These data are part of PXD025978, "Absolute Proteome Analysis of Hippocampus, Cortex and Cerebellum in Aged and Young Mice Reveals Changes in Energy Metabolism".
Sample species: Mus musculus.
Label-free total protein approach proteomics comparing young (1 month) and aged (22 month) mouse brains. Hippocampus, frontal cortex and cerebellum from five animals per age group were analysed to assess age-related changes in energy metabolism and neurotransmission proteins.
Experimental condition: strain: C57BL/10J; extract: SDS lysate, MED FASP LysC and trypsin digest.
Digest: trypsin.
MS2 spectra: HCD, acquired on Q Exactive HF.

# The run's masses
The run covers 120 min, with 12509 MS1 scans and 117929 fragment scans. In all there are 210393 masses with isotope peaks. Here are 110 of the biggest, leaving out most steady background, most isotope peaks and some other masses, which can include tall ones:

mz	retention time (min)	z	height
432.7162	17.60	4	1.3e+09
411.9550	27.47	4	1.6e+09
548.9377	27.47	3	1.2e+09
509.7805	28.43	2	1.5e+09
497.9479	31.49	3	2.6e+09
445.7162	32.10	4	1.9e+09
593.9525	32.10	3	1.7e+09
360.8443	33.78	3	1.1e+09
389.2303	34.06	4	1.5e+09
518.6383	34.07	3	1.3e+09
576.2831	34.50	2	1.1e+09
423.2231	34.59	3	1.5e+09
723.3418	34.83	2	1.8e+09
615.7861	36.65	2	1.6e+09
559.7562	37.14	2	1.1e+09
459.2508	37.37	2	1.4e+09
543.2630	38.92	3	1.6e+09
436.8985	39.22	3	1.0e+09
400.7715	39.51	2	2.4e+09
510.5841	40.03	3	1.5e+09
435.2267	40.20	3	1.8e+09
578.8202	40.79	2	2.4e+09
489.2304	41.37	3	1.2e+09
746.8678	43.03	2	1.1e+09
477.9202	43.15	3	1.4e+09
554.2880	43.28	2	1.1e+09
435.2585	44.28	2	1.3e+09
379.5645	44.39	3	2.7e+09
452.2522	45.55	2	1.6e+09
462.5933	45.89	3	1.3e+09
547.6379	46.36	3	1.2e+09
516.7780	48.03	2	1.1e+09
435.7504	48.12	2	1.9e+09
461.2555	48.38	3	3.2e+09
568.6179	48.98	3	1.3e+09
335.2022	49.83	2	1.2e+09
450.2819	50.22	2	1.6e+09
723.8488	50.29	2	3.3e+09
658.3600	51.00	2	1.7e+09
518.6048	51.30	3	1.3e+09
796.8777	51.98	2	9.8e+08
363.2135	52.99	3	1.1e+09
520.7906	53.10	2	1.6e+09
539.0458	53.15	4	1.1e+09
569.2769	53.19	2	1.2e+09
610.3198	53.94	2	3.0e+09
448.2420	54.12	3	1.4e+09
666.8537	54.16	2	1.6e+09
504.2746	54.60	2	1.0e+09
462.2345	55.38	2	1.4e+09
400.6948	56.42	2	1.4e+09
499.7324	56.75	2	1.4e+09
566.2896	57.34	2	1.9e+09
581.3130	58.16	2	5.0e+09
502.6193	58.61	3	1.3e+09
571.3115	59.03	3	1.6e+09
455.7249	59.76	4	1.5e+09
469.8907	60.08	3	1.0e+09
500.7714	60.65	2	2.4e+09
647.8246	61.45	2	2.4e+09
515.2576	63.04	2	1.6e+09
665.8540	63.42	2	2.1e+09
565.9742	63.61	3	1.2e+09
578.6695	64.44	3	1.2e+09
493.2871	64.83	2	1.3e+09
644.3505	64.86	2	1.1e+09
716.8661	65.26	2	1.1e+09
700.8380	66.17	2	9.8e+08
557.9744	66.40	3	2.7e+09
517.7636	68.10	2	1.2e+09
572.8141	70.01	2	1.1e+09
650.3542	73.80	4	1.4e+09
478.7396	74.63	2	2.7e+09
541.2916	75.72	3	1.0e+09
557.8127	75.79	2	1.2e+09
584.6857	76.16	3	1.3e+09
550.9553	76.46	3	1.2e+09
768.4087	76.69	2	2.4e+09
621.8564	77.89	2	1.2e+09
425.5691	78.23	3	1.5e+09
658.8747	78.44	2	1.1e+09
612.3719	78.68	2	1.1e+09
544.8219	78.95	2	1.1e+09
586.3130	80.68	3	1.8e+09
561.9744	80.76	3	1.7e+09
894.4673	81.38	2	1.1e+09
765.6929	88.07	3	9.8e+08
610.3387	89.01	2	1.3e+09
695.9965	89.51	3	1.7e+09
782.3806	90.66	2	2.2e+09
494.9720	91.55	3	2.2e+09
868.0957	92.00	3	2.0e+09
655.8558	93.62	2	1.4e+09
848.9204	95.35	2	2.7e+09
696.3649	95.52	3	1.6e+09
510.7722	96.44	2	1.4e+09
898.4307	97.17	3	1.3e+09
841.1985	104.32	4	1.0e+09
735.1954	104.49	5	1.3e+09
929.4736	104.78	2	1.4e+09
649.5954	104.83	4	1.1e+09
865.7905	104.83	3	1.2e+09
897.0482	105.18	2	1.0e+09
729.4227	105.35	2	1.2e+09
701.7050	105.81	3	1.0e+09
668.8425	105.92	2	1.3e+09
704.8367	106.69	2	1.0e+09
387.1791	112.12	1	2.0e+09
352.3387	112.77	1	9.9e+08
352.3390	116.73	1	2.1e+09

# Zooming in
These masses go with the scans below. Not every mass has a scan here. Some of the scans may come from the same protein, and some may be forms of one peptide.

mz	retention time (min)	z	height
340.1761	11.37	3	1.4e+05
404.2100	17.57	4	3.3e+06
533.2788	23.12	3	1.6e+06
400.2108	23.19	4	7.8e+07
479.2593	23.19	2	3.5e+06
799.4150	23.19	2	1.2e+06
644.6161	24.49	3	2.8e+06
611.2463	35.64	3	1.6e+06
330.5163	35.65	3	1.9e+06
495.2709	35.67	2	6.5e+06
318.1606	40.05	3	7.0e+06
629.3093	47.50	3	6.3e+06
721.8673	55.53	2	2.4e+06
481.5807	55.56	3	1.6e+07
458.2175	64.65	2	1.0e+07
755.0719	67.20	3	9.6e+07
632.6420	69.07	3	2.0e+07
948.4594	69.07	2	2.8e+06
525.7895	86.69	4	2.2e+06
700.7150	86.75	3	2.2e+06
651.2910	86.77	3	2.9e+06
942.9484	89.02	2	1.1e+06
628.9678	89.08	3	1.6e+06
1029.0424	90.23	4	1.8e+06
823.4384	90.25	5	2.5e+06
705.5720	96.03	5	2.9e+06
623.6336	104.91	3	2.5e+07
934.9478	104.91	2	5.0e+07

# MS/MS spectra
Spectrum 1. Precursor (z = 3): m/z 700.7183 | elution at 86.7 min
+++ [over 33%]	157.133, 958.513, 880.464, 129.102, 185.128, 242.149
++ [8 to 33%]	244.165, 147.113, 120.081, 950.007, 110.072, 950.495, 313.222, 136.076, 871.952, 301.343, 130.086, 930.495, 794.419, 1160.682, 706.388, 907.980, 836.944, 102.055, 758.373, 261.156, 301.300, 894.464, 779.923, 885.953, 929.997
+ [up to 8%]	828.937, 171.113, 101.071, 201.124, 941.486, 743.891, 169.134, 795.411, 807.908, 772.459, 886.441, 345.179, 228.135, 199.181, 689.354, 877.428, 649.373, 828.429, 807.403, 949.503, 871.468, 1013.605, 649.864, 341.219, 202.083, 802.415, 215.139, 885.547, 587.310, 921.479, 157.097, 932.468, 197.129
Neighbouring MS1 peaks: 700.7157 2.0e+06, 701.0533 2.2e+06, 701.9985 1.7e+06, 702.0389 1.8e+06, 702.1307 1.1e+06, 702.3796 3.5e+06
Shortlist: {"ALGVSNFNHFQIERLLNK": 0.99}
Protein: aldose reductase (Akr1b10, Q8BIV6)
Ion assignments: 147.113 y1, 261.156 y2, 244.165 y4²⁺, 772.459 y6, 885.547 y7, 1013.605 y8, 1160.682 y9, 649.373 y10²⁺, 706.388 y11²⁺, 779.923 y12²⁺, 836.944 y13²⁺, 880.464 y14²⁺, 929.997 y15²⁺, 958.513 y16²⁺, 185.128 b2, 242.149 b3, 341.219 b4, 689.354 b7, 807.403 b14²⁺, 129.102 y1-H2O, 130.086 y1-NH3, 828.429 y13-NH3²⁺, 871.468 y14-H2O²⁺, 871.952 y14-NH3²⁺, 921.479 y15-NH3²⁺, 949.503 y16-H2O²⁺, 950.007 y16-NH3²⁺, 157.133 a2, 313.222 a4, 157.097 int. GV, 171.113 int. LG, 202.083 int. SN, 228.135 int. LN, 101.071 Imm-Q, 102.055 Imm-E, 110.072 Imm-H, 120.081 Imm-F, 807.908 b14²⁺ isotope, 828.937 y13-NH3²⁺ isotope, 930.495 y15²⁺ isotope

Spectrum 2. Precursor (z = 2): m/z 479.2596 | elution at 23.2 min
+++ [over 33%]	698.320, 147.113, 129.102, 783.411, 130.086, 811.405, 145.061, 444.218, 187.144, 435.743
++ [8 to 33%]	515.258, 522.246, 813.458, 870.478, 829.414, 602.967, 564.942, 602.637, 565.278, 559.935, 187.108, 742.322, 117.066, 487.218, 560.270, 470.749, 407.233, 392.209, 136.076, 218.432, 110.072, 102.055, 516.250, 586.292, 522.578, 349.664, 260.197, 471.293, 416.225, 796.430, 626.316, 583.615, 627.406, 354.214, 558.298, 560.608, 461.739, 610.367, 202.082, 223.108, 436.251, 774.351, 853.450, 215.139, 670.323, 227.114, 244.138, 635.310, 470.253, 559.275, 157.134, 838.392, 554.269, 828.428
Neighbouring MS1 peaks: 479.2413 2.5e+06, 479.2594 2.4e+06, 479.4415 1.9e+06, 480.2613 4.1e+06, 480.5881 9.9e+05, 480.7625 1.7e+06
Shortlist: {"SGGERPNLK": 0.99}
Protein: Ras-related protein Rab-1B (Rab1b, Q9D1G1)
Ion assignments: 147.113 y1, 260.197 y2, 471.293 y4, 813.458 y7, 407.233 y7²⁺, 870.478 y8, 435.743 y8²⁺, 145.061 b2, 202.082 b3, 698.320 b7, 349.664 b7²⁺, 811.405 b8, 129.102 y1-H2O, 130.086 y1-NH3, 610.367 y5-NH3, 796.430 y7-NH3, 853.450 y8-NH3, 117.066 a2, 670.323 a7, 783.411 a8, 470.253 precursor-H2O²⁺, 470.749 precursor-NH3²⁺, 102.055 Imm-E

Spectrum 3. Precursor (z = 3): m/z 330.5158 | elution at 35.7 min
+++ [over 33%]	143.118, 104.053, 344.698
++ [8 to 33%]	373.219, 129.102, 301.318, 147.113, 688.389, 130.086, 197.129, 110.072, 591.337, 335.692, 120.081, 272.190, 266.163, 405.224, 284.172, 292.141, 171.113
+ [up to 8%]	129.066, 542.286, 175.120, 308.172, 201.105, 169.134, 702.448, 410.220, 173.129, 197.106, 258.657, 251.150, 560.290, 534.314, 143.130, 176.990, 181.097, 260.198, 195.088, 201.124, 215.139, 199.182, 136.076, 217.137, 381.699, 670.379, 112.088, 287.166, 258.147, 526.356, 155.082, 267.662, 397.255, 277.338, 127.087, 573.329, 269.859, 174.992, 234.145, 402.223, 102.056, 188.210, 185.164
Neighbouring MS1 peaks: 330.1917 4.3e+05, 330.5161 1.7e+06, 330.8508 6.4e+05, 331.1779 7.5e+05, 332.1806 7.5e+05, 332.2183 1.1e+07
Shortlist: {"GIMPGHIHK": 0.99}
Protein: Succinate--CoA ligase [ADP/GDP-forming] subunit alpha, mitochondrial (Suclg1, Q9WUM5)
Ion assignments: 147.113 y1, 284.172 y2, 397.255 y3, 534.314 y4, 267.662 y4²⁺, 591.337 y5, 688.389 y6, 344.698 y6²⁺, 410.220 y7²⁺, 171.113 b2, 129.102 y1-H2O, 130.086 y1-NH3, 266.163 y2-H2O, 143.118 a2, 127.087 int. PG-CO, 155.082 int. PG, 195.088 int. GH, 251.150 int. HI, 292.141 int. PGH, 308.172 int. GHI, 405.224 int. PGHI, 542.286 int. PGHIH, 104.053 Imm-M, 110.072 Imm-H

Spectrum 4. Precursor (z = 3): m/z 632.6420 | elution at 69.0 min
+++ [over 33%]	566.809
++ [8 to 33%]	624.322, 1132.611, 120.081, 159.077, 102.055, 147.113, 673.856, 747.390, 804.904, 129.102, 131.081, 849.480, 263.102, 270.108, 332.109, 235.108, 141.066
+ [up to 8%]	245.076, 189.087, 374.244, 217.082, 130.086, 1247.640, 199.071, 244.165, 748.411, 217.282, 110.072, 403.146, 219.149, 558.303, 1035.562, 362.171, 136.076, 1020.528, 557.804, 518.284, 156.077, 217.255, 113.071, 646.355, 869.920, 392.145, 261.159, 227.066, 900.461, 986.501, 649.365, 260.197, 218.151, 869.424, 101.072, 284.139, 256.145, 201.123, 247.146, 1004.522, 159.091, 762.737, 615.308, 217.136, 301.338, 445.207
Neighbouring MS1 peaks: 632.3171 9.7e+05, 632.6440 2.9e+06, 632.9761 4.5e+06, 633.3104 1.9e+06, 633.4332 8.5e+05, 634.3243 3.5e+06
Shortlist: {"ASEDFVDPWTVRTSSAK": 0.99}
Protein: Tryptophan--tRNA ligase, cytoplasmic (Wars1, P32921)
Ion assignments: 147.113 y1, 218.151 y2, 649.365 y6, 849.480 y8, 1035.562 y9, 518.284 y9²⁺, 1132.611 y10, 566.809 y10²⁺, 1247.640 y11, 624.322 y11²⁺, 673.856 y12²⁺, 747.390 y13²⁺, 804.904 y14²⁺, 869.424 y15²⁺, 159.077 b2, 403.146 b4, 129.102 y1-H2O, 130.086 y1-NH3, 201.123 y2-NH3, 557.804 y10-H2O²⁺, 141.066 b2-H2O, 270.108 b3-H2O, 131.081 a2, 189.087 int. TS, 199.071 int. SE-H2O, 217.082 int. SE, 219.149 int. FV-CO, 227.066 int. ED-H2O, 235.108 int. DF-CO, 245.076 int. ED, 247.146 int. FV, 256.145 int. PW-CO, 263.102 int. DF, 284.139 int. PW, 332.109 int. SED, 362.171 int. DFV, 392.145 int. EDF, 102.055 Imm-E, 120.081 Imm-F, 159.091 Imm-W, 558.303 y10-H2O²⁺ isotope, 869.920 y15²⁺ isotope

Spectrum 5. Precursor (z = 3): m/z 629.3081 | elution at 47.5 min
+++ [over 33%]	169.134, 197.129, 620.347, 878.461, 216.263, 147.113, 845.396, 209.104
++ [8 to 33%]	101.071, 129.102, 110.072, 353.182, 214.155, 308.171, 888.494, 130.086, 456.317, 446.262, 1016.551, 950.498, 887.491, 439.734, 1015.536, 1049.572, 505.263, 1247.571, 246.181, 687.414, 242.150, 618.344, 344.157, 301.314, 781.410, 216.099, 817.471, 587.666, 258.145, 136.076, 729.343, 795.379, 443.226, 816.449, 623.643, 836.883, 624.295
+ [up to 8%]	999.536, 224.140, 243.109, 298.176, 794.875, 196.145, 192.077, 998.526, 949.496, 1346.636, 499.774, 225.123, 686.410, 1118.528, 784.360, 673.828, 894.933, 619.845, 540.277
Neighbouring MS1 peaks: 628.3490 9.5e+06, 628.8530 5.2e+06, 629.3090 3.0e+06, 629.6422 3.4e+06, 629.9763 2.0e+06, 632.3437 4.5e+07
Shortlist: {"PVTNQVECHPYLTQEK": 0.99}
Protein: aldose reductase (Akr1b10, Q8BIV6)
Ion assignments: 147.113 y1, 505.263 y4, 618.344 y5, 781.410 y6, 878.461 y7, 439.734 y7²⁺, 1118.528 y9, 1247.571 y10, 624.295 y10²⁺, 1346.636 y11, 673.828 y11²⁺, 794.875 y13²⁺, 845.396 y14²⁺, 894.933 y15²⁺, 197.129 b2, 298.176 b3, 540.277 b5, 129.102 y1-H2O, 130.086 y1-NH3, 258.145 y2-H2O, 729.343 y12-NH3²⁺, 836.883 y14-NH3²⁺, 169.134 a2, 216.099 int. TN, 243.109 int. NQ, 344.157 int. TNQ, 443.226 int. VTNQ, 101.071 Imm-Q, 110.072 Imm-H, 136.076 Imm-Y, 795.379 y13²⁺ isotope

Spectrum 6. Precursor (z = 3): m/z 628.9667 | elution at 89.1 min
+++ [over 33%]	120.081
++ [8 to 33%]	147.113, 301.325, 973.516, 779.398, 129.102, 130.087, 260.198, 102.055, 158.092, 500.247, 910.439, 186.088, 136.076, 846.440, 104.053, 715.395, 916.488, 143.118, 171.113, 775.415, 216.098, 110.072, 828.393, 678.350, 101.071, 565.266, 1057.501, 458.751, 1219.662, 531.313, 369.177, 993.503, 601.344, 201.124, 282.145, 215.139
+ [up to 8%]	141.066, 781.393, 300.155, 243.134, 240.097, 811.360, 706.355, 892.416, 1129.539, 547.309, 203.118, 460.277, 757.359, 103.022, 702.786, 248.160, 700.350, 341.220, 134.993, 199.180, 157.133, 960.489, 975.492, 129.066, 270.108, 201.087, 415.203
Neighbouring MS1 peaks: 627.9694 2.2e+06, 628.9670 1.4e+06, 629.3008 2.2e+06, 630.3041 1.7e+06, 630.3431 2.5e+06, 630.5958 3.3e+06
Shortlist: {"NATNVEQAFMTM[Oxidation]AAEIK": 0.99}
Protein: Ras-related protein Rab-1B (Rab1b, Q9D1G1)
Ion assignments: 147.113 y1, 260.198 y2, 460.277 y4, 531.313 y5, 678.350 y6, 779.398 y7, 910.439 y8, 1057.501 y9, 186.088 b2, 500.247 b5, 828.393 b8, 129.102 y1-H2O, 130.087 y1-NH3, 715.395 y7-CH4SO, 846.440 y8-CH4SO, 993.503 y9-CH4SO, 270.108 b3-NH3, 811.360 b8-NH3, 158.092 a2, 201.087 int. AE, 215.139 int. EI-CO, 216.098 int. TN, 243.134 int. EI, 101.071 Imm-Q, 102.055 Imm-E, 104.053 Imm-M, 120.081 Imm-F

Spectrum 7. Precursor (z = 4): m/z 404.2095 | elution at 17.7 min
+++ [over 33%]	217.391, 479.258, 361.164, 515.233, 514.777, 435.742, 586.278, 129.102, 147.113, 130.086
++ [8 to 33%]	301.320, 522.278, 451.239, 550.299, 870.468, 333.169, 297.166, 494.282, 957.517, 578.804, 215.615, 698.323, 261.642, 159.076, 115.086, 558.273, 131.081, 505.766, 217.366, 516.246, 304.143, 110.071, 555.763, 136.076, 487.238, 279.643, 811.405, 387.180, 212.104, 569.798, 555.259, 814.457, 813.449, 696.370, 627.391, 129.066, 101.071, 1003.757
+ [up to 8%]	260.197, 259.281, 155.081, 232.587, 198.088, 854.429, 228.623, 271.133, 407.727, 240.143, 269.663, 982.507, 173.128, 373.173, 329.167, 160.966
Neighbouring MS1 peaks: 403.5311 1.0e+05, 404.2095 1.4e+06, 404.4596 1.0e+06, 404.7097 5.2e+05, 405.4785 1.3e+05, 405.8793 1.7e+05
Compared with scan 2, the neutral mass is about 656.30 Da heavier. Shared peaks include that scan's y1, y2, y7, y8 and y8²⁺.
Shortlist: {"RM[Oxidation]GPGAASGGERPNLK": 0.99}
Protein: Ras-related protein Rab-1B (Rab1b, Q9D1G1)
Ion assignments: 147.113 y1, 260.197 y2, 627.391 y5, 813.449 y7, 870.468 y8, 435.742 y8²⁺, 957.517 y9, 479.258 y9²⁺, 514.777 y10²⁺, 550.299 y11²⁺, 578.804 y12²⁺, 304.143 b2, 361.164 b3, 515.233 b5, 586.278 b6, 329.167 b7²⁺, 129.102 y1-H2O, 130.086 y1-NH3, 505.766 y10-H2O²⁺, 569.798 y12-H2O²⁺, 240.143 b2-CH4SO, 297.166 b3-CH4SO, 451.239 b5-CH4SO, 522.278 b6-CH4SO, 333.169 a3, 101.071 int. GA-CO, 129.066 int. GA, 131.081 int. AS-CO, 155.081 int. GP, 159.076 int. AS, 212.104 int. PN, 814.457 y7 isotope

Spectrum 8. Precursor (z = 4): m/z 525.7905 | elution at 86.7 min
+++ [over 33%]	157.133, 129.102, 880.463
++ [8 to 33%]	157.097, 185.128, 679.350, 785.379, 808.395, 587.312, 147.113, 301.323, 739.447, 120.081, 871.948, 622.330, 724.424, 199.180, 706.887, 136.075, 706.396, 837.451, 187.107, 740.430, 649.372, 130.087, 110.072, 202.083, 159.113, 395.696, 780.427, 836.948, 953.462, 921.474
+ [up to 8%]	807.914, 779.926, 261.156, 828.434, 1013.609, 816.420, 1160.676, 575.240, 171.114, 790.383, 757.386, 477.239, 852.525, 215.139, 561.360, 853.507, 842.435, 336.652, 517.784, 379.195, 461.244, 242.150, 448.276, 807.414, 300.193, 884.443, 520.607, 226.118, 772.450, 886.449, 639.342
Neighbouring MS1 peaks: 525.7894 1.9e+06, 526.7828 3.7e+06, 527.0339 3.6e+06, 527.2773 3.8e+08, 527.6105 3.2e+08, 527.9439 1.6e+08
The same neutral mass as scan 1, in a different charge state and at about the same time. Shared peaks include scan 1's y2, y8, y9, y10²⁺, y11²⁺, y12²⁺, y13²⁺ and y14²⁺.
Shortlist: {"ALGVSNFNHFQIERLLNK": 0.99}
Protein: aldose reductase (Akr1b10, Q8BIV6)
Ion assignments: 147.113 y1, 261.156 y2, 1013.609 y8, 1160.676 y9, 649.372 y10²⁺, 706.396 y11²⁺, 779.926 y12²⁺, 836.948 y13²⁺, 880.463 y14²⁺, 587.312 y14³⁺, 639.342 y16³⁺, 185.128 b2, 242.150 b3, 807.414 b14²⁺, 129.102 y1-H2O, 130.087 y1-NH3, 828.434 y13-NH3²⁺, 871.948 y14-NH3²⁺, 157.133 a2, 157.097 int. GV, 159.113 int. VS-CO, 171.114 int. LG, 187.107 int. VS, 202.083 int. SN, 110.072 Imm-H, 120.081 Imm-F, 780.427 y12²⁺ isotope, 807.914 b14²⁺ isotope, 837.451 y13²⁺ isotope

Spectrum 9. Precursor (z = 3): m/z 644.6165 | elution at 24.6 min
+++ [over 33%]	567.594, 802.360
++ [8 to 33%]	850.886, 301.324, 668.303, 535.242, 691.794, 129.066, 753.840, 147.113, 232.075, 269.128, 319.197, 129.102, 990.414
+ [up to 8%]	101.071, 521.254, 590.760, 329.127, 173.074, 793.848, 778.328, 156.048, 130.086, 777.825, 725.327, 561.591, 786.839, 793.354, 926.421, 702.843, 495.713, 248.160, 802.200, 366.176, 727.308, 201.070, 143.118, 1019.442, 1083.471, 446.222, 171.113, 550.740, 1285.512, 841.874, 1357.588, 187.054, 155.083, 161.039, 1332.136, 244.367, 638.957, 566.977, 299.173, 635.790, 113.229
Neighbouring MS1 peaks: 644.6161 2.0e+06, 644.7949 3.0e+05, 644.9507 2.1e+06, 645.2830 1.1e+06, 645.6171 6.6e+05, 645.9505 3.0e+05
Shortlist: {"AGCPPGNPTAGRNCDSDATK": 0.99}
Protein: Tryptophan--tRNA ligase, cytoplasmic (Wars1, P32921)
Ion assignments: 147.113 y1, 248.160 y2, 319.197 y3, 521.254 y5, 668.303 y13²⁺, 725.327 y14²⁺, 753.840 y15²⁺, 802.360 y16²⁺, 850.886 y17²⁺, 567.594 y17³⁺, 129.066 b2, 232.075 b3, 329.127 b4, 129.102 y1-H2O, 130.086 y1-NH3, 793.354 y16-H2O²⁺, 793.848 y16-NH3²⁺, 841.874 y17-H2O²⁺, 778.328 b9-NH3, 101.071 a2, 155.083 int. PG, 161.039 int. GC, 173.074 int. CP-CO, 201.070 int. CP, 366.176 int. PPGN

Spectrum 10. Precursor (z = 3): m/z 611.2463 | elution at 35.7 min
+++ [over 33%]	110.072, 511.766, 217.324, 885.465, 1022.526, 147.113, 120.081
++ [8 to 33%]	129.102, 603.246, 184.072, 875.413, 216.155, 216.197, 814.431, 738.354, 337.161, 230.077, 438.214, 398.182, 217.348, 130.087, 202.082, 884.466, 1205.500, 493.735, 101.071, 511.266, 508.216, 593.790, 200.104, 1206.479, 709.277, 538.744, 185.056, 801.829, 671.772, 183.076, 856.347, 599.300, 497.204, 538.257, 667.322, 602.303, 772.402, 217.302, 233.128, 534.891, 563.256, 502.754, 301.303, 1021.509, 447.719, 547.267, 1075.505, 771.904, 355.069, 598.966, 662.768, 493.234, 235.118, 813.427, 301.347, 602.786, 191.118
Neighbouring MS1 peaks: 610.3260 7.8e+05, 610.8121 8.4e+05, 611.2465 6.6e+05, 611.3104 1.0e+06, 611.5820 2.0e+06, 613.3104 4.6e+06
Shortlist: {"NDPYHPDHFNCANCGK": 0.90}
Protein: LIM and senescent cell antigen-like-containing domain protein 1 (Lims1, Q99JW4)
Ion assignments: 147.113 y1, 709.277 y7, 856.347 y8, 497.204 y9²⁺, 1205.500 y11, 603.246 y11²⁺, 671.772 y12²⁺, 801.829 y14²⁺, 534.891 y14³⁺, 230.077 b2, 129.102 y1-H2O, 130.087 y1-NH3, 662.768 y12-H2O²⁺, 202.082 a2, 398.182 int. PYH, 110.072 Imm-H, 120.081 Imm-F

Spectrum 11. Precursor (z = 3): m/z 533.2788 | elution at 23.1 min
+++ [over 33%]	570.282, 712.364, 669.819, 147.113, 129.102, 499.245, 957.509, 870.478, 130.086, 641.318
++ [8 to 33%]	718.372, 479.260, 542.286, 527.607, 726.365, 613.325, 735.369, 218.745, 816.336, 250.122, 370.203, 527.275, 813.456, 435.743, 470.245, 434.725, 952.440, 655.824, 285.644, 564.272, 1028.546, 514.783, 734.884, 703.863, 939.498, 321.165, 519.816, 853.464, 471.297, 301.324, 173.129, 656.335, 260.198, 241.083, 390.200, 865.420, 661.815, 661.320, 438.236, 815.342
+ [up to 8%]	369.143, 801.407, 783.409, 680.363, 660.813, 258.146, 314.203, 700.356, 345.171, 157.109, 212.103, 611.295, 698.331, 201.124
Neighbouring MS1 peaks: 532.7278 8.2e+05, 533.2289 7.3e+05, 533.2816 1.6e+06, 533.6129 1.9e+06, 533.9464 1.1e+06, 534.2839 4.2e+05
Relative to scan 7, this peptide measures about 15.99 Da lighter. Recurring here: that scan's y1, y2, y7, y8, y8²⁺, y9, y9²⁺ and y10²⁺. Shifted by that mass, divided by the ion's charge: that scan's b3 to 345.171, b5 to 499.245, b6 to 570.282, b7²⁺ to 321.165.
Shortlist: {"RMGPGAASGGERPNLK": 0.99}
Protein: Ras-related protein Rab-1B (Rab1b, Q9D1G1)
Ion assignments: 147.113 y1, 260.198 y2, 471.297 y4, 314.203 y5²⁺, 813.456 y7, 870.478 y8, 435.743 y8²⁺, 957.509 y9, 479.260 y9²⁺, 1028.546 y10, 514.783 y10²⁺, 345.171 b3, 499.245 b5, 250.122 b5²⁺, 570.282 b6, 285.644 b6²⁺, 641.318 b7, 321.165 b7²⁺, 564.272 b12²⁺, 669.819 b14²⁺, 726.365 b15²⁺, 129.102 y1-H2O, 130.086 y1-NH3, 939.498 y9-H2O, 712.364 y15-H2O²⁺, 660.813 b14-H2O²⁺, 542.286 a6, 613.325 a7, 527.275 precursor-H2O³⁺, 527.607 precursor-NH3³⁺, 212.103 int. PN, 661.320 b14-H2O²⁺ isotope

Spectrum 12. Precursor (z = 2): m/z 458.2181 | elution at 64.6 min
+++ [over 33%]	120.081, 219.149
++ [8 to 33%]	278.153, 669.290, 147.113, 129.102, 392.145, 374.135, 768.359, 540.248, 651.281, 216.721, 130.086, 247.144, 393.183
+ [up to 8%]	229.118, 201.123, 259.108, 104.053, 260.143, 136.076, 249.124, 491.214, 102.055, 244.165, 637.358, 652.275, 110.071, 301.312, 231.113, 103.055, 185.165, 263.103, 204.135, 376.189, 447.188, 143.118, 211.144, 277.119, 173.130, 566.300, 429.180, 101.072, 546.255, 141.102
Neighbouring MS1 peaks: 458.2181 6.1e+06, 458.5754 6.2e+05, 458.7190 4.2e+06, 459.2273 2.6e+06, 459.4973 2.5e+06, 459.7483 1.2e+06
Shortlist: {"FVEFDMK": 0.99}
Protein: LIM and senescent cell antigen-like-containing domain protein 1 (Lims1, Q99JW4) (or a close relative)
Ion assignments: 147.113 y1, 278.153 y2, 393.183 y3, 540.248 y4, 669.290 y5, 768.359 y6, 247.144 b2, 376.189 b3, 129.102 y1-H2O, 130.086 y1-NH3, 260.143 y2-H2O, 651.281 y5-H2O, 219.149 a2, 201.123 int. VE-CO, 229.118 int. VE, 249.124 int. EF-CO, 259.108 int. EF-H2O, 263.103 int. FD, 277.119 int. EF, 374.135 int. EFD-H2O, 392.145 int. EFD, 491.214 int. VEFD, 102.055 Imm-E, 104.053 Imm-M, 120.081 Imm-F

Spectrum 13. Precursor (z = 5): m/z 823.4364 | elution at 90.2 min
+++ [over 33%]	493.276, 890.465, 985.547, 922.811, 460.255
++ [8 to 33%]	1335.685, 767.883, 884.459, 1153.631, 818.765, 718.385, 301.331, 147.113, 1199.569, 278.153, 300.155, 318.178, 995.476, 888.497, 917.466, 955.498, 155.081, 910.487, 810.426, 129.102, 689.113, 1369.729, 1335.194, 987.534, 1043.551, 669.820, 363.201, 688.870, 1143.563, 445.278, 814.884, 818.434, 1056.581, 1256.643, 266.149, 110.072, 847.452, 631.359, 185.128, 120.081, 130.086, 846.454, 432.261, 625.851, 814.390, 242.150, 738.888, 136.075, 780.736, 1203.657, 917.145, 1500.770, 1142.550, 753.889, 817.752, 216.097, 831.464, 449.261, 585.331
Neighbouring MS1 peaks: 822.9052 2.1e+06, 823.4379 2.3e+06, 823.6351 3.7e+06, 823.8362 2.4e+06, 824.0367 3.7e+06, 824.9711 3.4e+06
Shortlist: {"RVVETIQAQLLSTHDQPSAQHLSEPPPPAPGLSWGAGLK": 0.99}
Protein: BR serine/threonine kinase 2 (Brsk2, G3UWV4)
Ion assignments: 147.113 y1, 445.278 y5, 631.359 y6, 718.385 y7, 831.464 y8, 888.497 y9, 985.547 y10, 493.276 y10²⁺, 1056.581 y11, 1153.631 y12, 625.851 y13²⁺, 585.331 b5, 449.261 b8²⁺, 846.454 b15²⁺, 910.487 b16²⁺, 780.736 b21³⁺, 818.434 b22³⁺, 847.452 b23³⁺, 1335.194 b24²⁺, 890.465 b24³⁺, 922.811 b25³⁺, 1043.551 b29³⁺, 129.102 y1-H2O, 130.086 y1-NH3, 120.081 b2-NH3²⁺, 155.081 int. PG, 242.150 int. IQ, 266.149 int. PPA, 363.201 int. PPPA, 460.255 int. PPPPA, 110.072 Imm-H, 818.765 b22³⁺ isotope, 1335.685 b24²⁺ isotope

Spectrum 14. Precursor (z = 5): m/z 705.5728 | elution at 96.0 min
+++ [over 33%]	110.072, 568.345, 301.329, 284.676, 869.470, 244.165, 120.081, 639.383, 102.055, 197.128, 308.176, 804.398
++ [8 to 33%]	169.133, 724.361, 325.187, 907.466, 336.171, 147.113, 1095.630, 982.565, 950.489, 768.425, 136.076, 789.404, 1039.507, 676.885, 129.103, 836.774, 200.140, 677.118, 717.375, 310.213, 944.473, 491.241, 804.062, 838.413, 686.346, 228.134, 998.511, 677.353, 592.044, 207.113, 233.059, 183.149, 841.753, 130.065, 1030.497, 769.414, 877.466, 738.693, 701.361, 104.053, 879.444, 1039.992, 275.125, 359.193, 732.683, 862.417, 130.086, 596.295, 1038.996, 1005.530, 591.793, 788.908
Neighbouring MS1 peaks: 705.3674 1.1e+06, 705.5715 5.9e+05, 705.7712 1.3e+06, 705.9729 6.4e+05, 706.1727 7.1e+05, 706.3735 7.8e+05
Shortlist: no confident match

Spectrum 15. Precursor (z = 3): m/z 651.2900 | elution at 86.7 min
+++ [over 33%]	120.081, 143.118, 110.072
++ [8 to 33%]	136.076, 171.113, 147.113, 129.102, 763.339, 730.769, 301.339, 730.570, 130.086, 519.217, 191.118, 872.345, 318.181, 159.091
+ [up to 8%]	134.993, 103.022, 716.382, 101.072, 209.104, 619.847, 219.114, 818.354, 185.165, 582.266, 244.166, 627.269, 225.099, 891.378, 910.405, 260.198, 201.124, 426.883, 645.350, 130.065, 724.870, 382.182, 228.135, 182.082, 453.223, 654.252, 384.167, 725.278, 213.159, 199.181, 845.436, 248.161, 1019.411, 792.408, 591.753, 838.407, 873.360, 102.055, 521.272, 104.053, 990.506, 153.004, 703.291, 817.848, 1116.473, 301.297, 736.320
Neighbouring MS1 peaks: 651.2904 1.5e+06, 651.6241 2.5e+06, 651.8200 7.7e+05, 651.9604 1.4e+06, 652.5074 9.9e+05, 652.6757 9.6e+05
Shortlist: {"GLFAASHNEDFPFHAEY": 0.80}
Protein: aldose reductase (Akr1b10, Q8BIV6), if the peptide is right
Ion assignments: 182.082 y1, 519.217 y4, 763.339 y6, 910.405 y7, 703.291 y11²⁺, 817.848 y14²⁺, 891.378 y15²⁺, 171.113 b2, 318.181 b3, 143.118 a2, 191.118 int. FA-CO, 209.104 int. HA, 219.114 int. FA, 225.099 int. SH, 453.223 int. PFHA, 582.266 int. PFHAE, 102.055 Imm-E, 110.072 Imm-H, 120.081 Imm-F, 136.076 Imm-Y, 818.354 y14²⁺ isotope

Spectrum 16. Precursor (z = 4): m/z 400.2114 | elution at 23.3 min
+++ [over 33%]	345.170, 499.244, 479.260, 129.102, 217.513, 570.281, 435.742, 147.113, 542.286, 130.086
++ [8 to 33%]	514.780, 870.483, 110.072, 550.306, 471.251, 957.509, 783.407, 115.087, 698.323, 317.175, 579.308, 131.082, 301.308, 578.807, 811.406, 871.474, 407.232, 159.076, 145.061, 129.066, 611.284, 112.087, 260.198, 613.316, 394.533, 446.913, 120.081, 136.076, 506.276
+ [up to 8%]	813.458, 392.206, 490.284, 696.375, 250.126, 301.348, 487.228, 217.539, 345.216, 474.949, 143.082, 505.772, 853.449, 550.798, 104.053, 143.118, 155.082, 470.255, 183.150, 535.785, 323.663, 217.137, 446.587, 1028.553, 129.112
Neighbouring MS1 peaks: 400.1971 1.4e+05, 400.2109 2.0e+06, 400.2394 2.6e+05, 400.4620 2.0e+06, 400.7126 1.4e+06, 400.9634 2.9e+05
The same neutral mass as scan 11, at another charge and at about the same time. Recurring here: that scan's y2, y7, y8, y8²⁺, y9, y9²⁺, y10 and y10²⁺.
Shortlist: {"RMGPGAASGGERPNLK": 0.99}
Protein: Ras-related protein Rab-1B (Rab1b, Q9D1G1)
Ion assignments: 147.113 y1, 260.198 y2, 813.458 y7, 407.232 y7²⁺, 870.483 y8, 435.742 y8²⁺, 957.509 y9, 479.260 y9²⁺, 1028.553 y10, 514.780 y10²⁺, 578.807 y12²⁺, 345.170 b3, 499.244 b5, 250.126 b5²⁺, 570.281 b6, 129.102 y1-H2O, 130.086 y1-NH3, 853.449 y8-NH3, 470.255 y9-H2O²⁺, 505.772 y10-H2O²⁺, 129.112 a1, 317.175 a3, 471.251 a5, 542.286 a6, 115.087 int. AA-CO, 129.066 int. GA, 131.082 int. AS-CO, 143.082 int. AA, 145.061 int. SG, 155.082 int. GP, 159.076 int. AS, 104.053 Imm-M, 112.087 Imm-R-NH3, 506.276 y10-H2O²⁺ isotope, 579.308 y12²⁺ isotope

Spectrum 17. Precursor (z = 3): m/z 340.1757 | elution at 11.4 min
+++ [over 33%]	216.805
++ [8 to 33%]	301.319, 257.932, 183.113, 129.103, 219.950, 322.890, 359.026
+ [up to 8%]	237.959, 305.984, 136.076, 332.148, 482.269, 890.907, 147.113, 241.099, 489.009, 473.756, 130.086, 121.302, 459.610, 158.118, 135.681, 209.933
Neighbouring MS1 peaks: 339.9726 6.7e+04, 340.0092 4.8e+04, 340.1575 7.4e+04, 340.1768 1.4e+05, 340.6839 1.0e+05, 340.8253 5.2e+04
Shortlist: unknown

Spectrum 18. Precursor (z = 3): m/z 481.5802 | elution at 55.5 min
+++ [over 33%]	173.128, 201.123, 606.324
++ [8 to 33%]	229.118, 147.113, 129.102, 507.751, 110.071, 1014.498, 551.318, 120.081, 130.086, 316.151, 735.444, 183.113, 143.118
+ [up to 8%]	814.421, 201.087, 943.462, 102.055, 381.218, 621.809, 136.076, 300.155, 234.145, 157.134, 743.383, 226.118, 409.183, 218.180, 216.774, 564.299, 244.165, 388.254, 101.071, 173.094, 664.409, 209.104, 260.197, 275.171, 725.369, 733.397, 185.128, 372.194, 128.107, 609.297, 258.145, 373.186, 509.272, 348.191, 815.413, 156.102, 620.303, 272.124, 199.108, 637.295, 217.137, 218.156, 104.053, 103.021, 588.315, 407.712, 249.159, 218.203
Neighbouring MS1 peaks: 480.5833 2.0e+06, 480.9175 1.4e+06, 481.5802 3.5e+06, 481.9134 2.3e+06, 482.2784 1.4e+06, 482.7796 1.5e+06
Shortlist: {"SLDIAEAHPQFSK": 0.99}
Protein: BR serine/threonine kinase 2 (Brsk2, G3UWV4)
Ion assignments: 147.113 y1, 234.145 y2, 509.272 y4, 606.324 y5, 743.383 y6, 372.194 y6²⁺, 814.421 y7, 407.712 y7²⁺, 943.462 y8, 1014.498 y9, 507.751 y9²⁺, 564.299 y10²⁺, 621.809 y11²⁺, 201.123 b2, 316.151 b3, 129.102 y1-H2O, 130.086 y1-NH3, 588.315 y5-H2O, 725.369 y6-H2O, 183.113 b2-H2O, 173.128 a2, 157.134 int. IA-CO, 173.094 int. AE-CO, 185.128 int. IA, 201.087 int. AE, 209.104 int. AH, 226.118 int. PQ, 229.118 int. LD, 272.124 int. AEA, 300.155 int. DIA, 373.186 int. PQF, 409.183 int. AEAH, 101.071 Imm-Q, 102.055 Imm-E, 110.071 Imm-H, 120.081 Imm-F

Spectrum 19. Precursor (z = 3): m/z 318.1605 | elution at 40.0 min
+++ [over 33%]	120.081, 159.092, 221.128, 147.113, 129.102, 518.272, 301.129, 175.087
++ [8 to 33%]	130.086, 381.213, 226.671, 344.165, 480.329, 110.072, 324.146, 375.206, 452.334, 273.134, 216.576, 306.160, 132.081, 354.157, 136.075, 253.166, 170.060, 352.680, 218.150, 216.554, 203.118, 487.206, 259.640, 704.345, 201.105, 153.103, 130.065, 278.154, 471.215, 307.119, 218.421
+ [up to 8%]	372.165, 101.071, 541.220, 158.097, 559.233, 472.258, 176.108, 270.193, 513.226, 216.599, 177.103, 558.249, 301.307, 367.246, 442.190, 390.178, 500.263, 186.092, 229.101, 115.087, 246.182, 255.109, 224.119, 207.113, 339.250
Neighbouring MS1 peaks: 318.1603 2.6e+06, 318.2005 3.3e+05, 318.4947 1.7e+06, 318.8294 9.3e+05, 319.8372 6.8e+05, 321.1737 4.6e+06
Shortlist: {"TFGEEIEK": 0.60}
Protein: Interferon-induced GTP-binding protein Mx1 (Mx1, P09922), if the peptide is right
Ion assignments: 147.113 y1, 518.272 y4, 259.640 y4²⁺, 704.345 y6, 352.680 y6²⁺, 129.102 y1-H2O, 130.086 y1-NH3, 500.263 y4-H2O, 344.165 y6-NH3²⁺, 221.128 a2, 278.154 a3, 120.081 Imm-F

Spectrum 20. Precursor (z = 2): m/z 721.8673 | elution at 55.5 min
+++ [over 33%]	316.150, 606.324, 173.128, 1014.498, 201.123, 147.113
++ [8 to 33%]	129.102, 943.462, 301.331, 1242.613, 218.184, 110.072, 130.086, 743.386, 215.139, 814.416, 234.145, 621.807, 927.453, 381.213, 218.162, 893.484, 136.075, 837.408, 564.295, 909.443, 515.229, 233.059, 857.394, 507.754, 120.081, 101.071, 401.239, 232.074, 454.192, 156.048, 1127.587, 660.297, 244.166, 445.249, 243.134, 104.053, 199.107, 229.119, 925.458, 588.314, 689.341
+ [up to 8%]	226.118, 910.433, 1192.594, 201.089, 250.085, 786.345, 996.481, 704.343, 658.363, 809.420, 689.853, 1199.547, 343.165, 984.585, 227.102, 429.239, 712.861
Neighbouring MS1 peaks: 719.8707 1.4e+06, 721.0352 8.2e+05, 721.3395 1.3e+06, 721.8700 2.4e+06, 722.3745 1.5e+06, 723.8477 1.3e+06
Same neutral mass as scan 18, at another charge and at about the same time. Shared peaks include scan 18's y5, y6, y7, y8, y9, y9²⁺, y10²⁺ and y11²⁺.
Shortlist: {"SLDIAEAHPQFSK": 0.99}
Protein: BR serine/threonine kinase 2 (Brsk2, G3UWV4)
Ion assignments: 147.113 y1, 234.145 y2, 381.213 y3, 606.324 y5, 743.386 y6, 814.416 y7, 943.462 y8, 1014.498 y9, 507.754 y9²⁺, 1127.587 y10, 564.295 y10²⁺, 1242.613 y11, 621.807 y11²⁺, 201.123 b2, 316.150 b3, 429.239 b4, 837.408 b8, 129.102 y1-H2O, 130.086 y1-NH3, 588.314 y5-H2O, 925.458 y8-H2O, 996.481 y9-H2O, 173.128 a2, 401.239 a4, 809.420 a8, 712.861 precursor-H2O²⁺, 226.118 int. PQ, 229.119 int. LD, 101.071 Imm-Q, 110.072 Imm-H, 120.081 Imm-F

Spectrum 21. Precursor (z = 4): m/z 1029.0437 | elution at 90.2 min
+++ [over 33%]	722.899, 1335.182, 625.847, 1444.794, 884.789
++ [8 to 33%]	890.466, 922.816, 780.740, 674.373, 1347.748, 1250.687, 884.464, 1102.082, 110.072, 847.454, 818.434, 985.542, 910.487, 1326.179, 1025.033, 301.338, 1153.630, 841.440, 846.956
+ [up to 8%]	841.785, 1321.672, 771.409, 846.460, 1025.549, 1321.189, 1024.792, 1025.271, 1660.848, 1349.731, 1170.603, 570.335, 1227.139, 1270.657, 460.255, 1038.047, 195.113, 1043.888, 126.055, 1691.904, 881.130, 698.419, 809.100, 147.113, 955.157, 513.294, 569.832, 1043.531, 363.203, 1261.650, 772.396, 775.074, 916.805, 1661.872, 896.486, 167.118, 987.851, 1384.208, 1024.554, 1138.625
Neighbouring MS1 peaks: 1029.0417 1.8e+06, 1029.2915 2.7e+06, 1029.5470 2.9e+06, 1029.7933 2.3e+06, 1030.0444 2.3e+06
The same neutral mass as scan 13, at another charge and at about the same time. The peaks in common include scan 13's b24²⁺, b24³⁺, b25³⁺, b29³⁺, y1, y10, y12 and y13²⁺.
Shortlist: {"RVVETIQAQLLSTHDQPSAQHLSEPPPPAPGLSWGAGLK": 0.90}
Protein: BR serine/threonine kinase 2 (Brsk2, G3UWV4)
Ion assignments: 147.113 y1, 985.542 y10, 1153.630 y12, 1250.687 y13, 625.847 y13²⁺, 1347.748 y14, 674.373 y14²⁺, 1444.794 y15, 722.899 y15²⁺, 1660.848 y17, 698.419 b6, 513.294 b9²⁺, 569.832 b10²⁺, 1691.904 b15, 846.460 b15²⁺, 910.487 b16²⁺, 1038.047 b19²⁺, 1102.082 b20²⁺, 1170.603 b21²⁺, 780.740 b21³⁺, 1227.139 b22²⁺, 818.434 b22³⁺, 1270.657 b23²⁺, 847.454 b23³⁺, 1335.182 b24²⁺, 890.466 b24³⁺, 922.816 b25³⁺, 955.157 b26³⁺, 1043.531 b29³⁺, 1261.650 b23-H2O²⁺, 1326.179 b24-H2O²⁺, 1024.554 precursor-H2O⁴⁺, 1024.792 precursor-NH3⁴⁺, 167.118 int. PP-CO, 195.113 int. PP, 363.203 int. PPPA, 460.255 int. PPPPA, 110.072 Imm-H, 570.335 b10²⁺ isotope, 846.956 b15²⁺ isotope, 1025.033 precursor-NH3⁴⁺ isotope

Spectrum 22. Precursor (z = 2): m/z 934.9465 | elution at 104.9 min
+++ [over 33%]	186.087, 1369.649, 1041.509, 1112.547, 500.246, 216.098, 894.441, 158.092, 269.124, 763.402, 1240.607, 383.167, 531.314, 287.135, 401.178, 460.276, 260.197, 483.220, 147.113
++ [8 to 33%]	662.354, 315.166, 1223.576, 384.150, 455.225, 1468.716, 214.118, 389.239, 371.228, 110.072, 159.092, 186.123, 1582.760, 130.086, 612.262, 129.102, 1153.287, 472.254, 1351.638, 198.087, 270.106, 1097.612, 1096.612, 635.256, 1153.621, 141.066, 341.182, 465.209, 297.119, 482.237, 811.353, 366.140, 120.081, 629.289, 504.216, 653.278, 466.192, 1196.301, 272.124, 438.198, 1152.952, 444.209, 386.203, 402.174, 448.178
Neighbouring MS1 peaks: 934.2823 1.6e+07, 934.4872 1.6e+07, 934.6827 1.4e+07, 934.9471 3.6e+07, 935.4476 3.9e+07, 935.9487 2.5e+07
Against scan 6, this peptide measures about 16.00 Da lighter. Recurring here: that scan's b2, b5, y1, y2, y4 and y5. Moved by the same mass: that scan's y6 to 662.354, y7 to 763.402, y8 to 894.441, y9 to 1041.509.
Shortlist: {"NATNVEQAFMTMAAEIK": 0.99}
Protein: Ras-related protein Rab-1B (Rab1b, Q9D1G1)
Ion assignments: 147.113 y1, 260.197 y2, 389.239 y3, 460.276 y4, 531.314 y5, 662.354 y6, 763.402 y7, 894.441 y8, 1041.509 y9, 1112.547 y10, 1240.607 y11, 1369.649 y12, 1468.716 y13, 1582.760 y14, 186.087 b2, 287.135 b3, 401.178 b4, 500.246 b5, 629.289 b6, 129.102 y1-H2O, 130.086 y1-NH3, 371.228 y3-H2O, 1223.576 y11-NH3, 1351.638 y12-H2O, 269.124 b3-H2O, 270.106 b3-NH3, 383.167 b4-H2O, 384.150 b4-NH3, 482.237 b5-H2O, 483.220 b5-NH3, 612.262 b6-NH3, 811.353 b8-NH3, 158.092 a2, 472.254 a5, 186.123 int. NV-CO, 198.087 int. TN-H2O, 214.118 int. NV, 216.098 int. TN, 272.124 int. AAE, 315.166 int. TNV, 386.203 int. ATNV, 444.209 int. TNVE, 120.081 Imm-F

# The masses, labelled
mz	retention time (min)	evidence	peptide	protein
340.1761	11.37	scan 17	unassigned	-
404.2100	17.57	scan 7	RM[Oxidation]GPGAASGGERPNLK	Rab1b
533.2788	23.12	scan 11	RMGPGAASGGERPNLK	Rab1b
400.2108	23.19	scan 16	RMGPGAASGGERPNLK	Rab1b
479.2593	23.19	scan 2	SGGERPNLK	Rab1b
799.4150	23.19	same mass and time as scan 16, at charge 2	RMGPGAASGGERPNLK	Rab1b
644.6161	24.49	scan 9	AGCPPGNPTAGRNCDSDATK	Wars1
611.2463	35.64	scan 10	NDPYHPDHFNCANCGK	Lims1
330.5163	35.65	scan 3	GIMPGHIHK	Suclg1
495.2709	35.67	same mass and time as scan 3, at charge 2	GIMPGHIHK	Suclg1
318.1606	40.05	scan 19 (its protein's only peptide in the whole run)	TFGEEIEK (uncertain)	Mx1, if the peptide is right (rests on one peptide)
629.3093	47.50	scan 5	PVTNQVECHPYLTQEK	Akr1b10
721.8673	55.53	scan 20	SLDIAEAHPQFSK	Brsk2
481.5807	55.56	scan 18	SLDIAEAHPQFSK	Brsk2
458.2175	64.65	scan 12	FVEFDMK	Lims1 (or a close relative)
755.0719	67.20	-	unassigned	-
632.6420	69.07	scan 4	ASEDFVDPWTVRTSSAK	Wars1
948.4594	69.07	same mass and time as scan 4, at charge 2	ASEDFVDPWTVRTSSAK	Wars1
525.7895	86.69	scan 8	ALGVSNFNHFQIERLLNK	Akr1b10
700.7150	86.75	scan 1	ALGVSNFNHFQIERLLNK	Akr1b10
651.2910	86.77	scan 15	GLFAASHNEDFPFHAEY (uncertain)	Akr1b10, if the peptide is right
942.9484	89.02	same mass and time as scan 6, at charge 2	NATNVEQAFMTM[Oxidation]AAEIK	Rab1b
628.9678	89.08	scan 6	NATNVEQAFMTM[Oxidation]AAEIK	Rab1b
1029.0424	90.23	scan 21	RVVETIQAQLLSTHDQPSAQHLSEPPPPAPGLSWGAGLK	Brsk2
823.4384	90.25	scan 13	RVVETIQAQLLSTHDQPSAQHLSEPPPPAPGLSWGAGLK	Brsk2
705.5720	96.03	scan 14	unassigned	-
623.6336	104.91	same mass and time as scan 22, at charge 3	NATNVEQAFMTMAAEIK	Rab1b
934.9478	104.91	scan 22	NATNVEQAFMTMAAEIK	Rab1b

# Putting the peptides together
- Scans 1, 5 and 8: 2 peptides of aldose reductase (Akr1b10, Q8BIV6). These scans cover residues 156-173 and 180-195 of its 316 residues. Scan 15 may belong here too.
- Scans 2, 6, 7, 11, 16 and 22: 3 peptides of Ras-related protein Rab-1B (Rab1b, Q9D1G1). These scans cover residues 154-170 and 172-187 of its 201 residues.
- Scans 4 and 9: 2 peptides of Tryptophan--tRNA ligase, cytoplasmic (Wars1, P32921). These scans cover residues 64-100 of its 481 residues.
- Scans 10 and 12: 2 peptides of LIM and senescent cell antigen-like-containing domain protein 1 (Lims1, Q99JW4). These scans cover residues 151-166 and 291-297 of its 325 residues. 1 of the peptides could also come from a close relative.
- Scans 13, 18, 20 and 21: 2 peptides of BR serine/threonine kinase 2 (Brsk2, G3UWV4). These scans cover residues 417-429 and 647-685 of its 697 residues.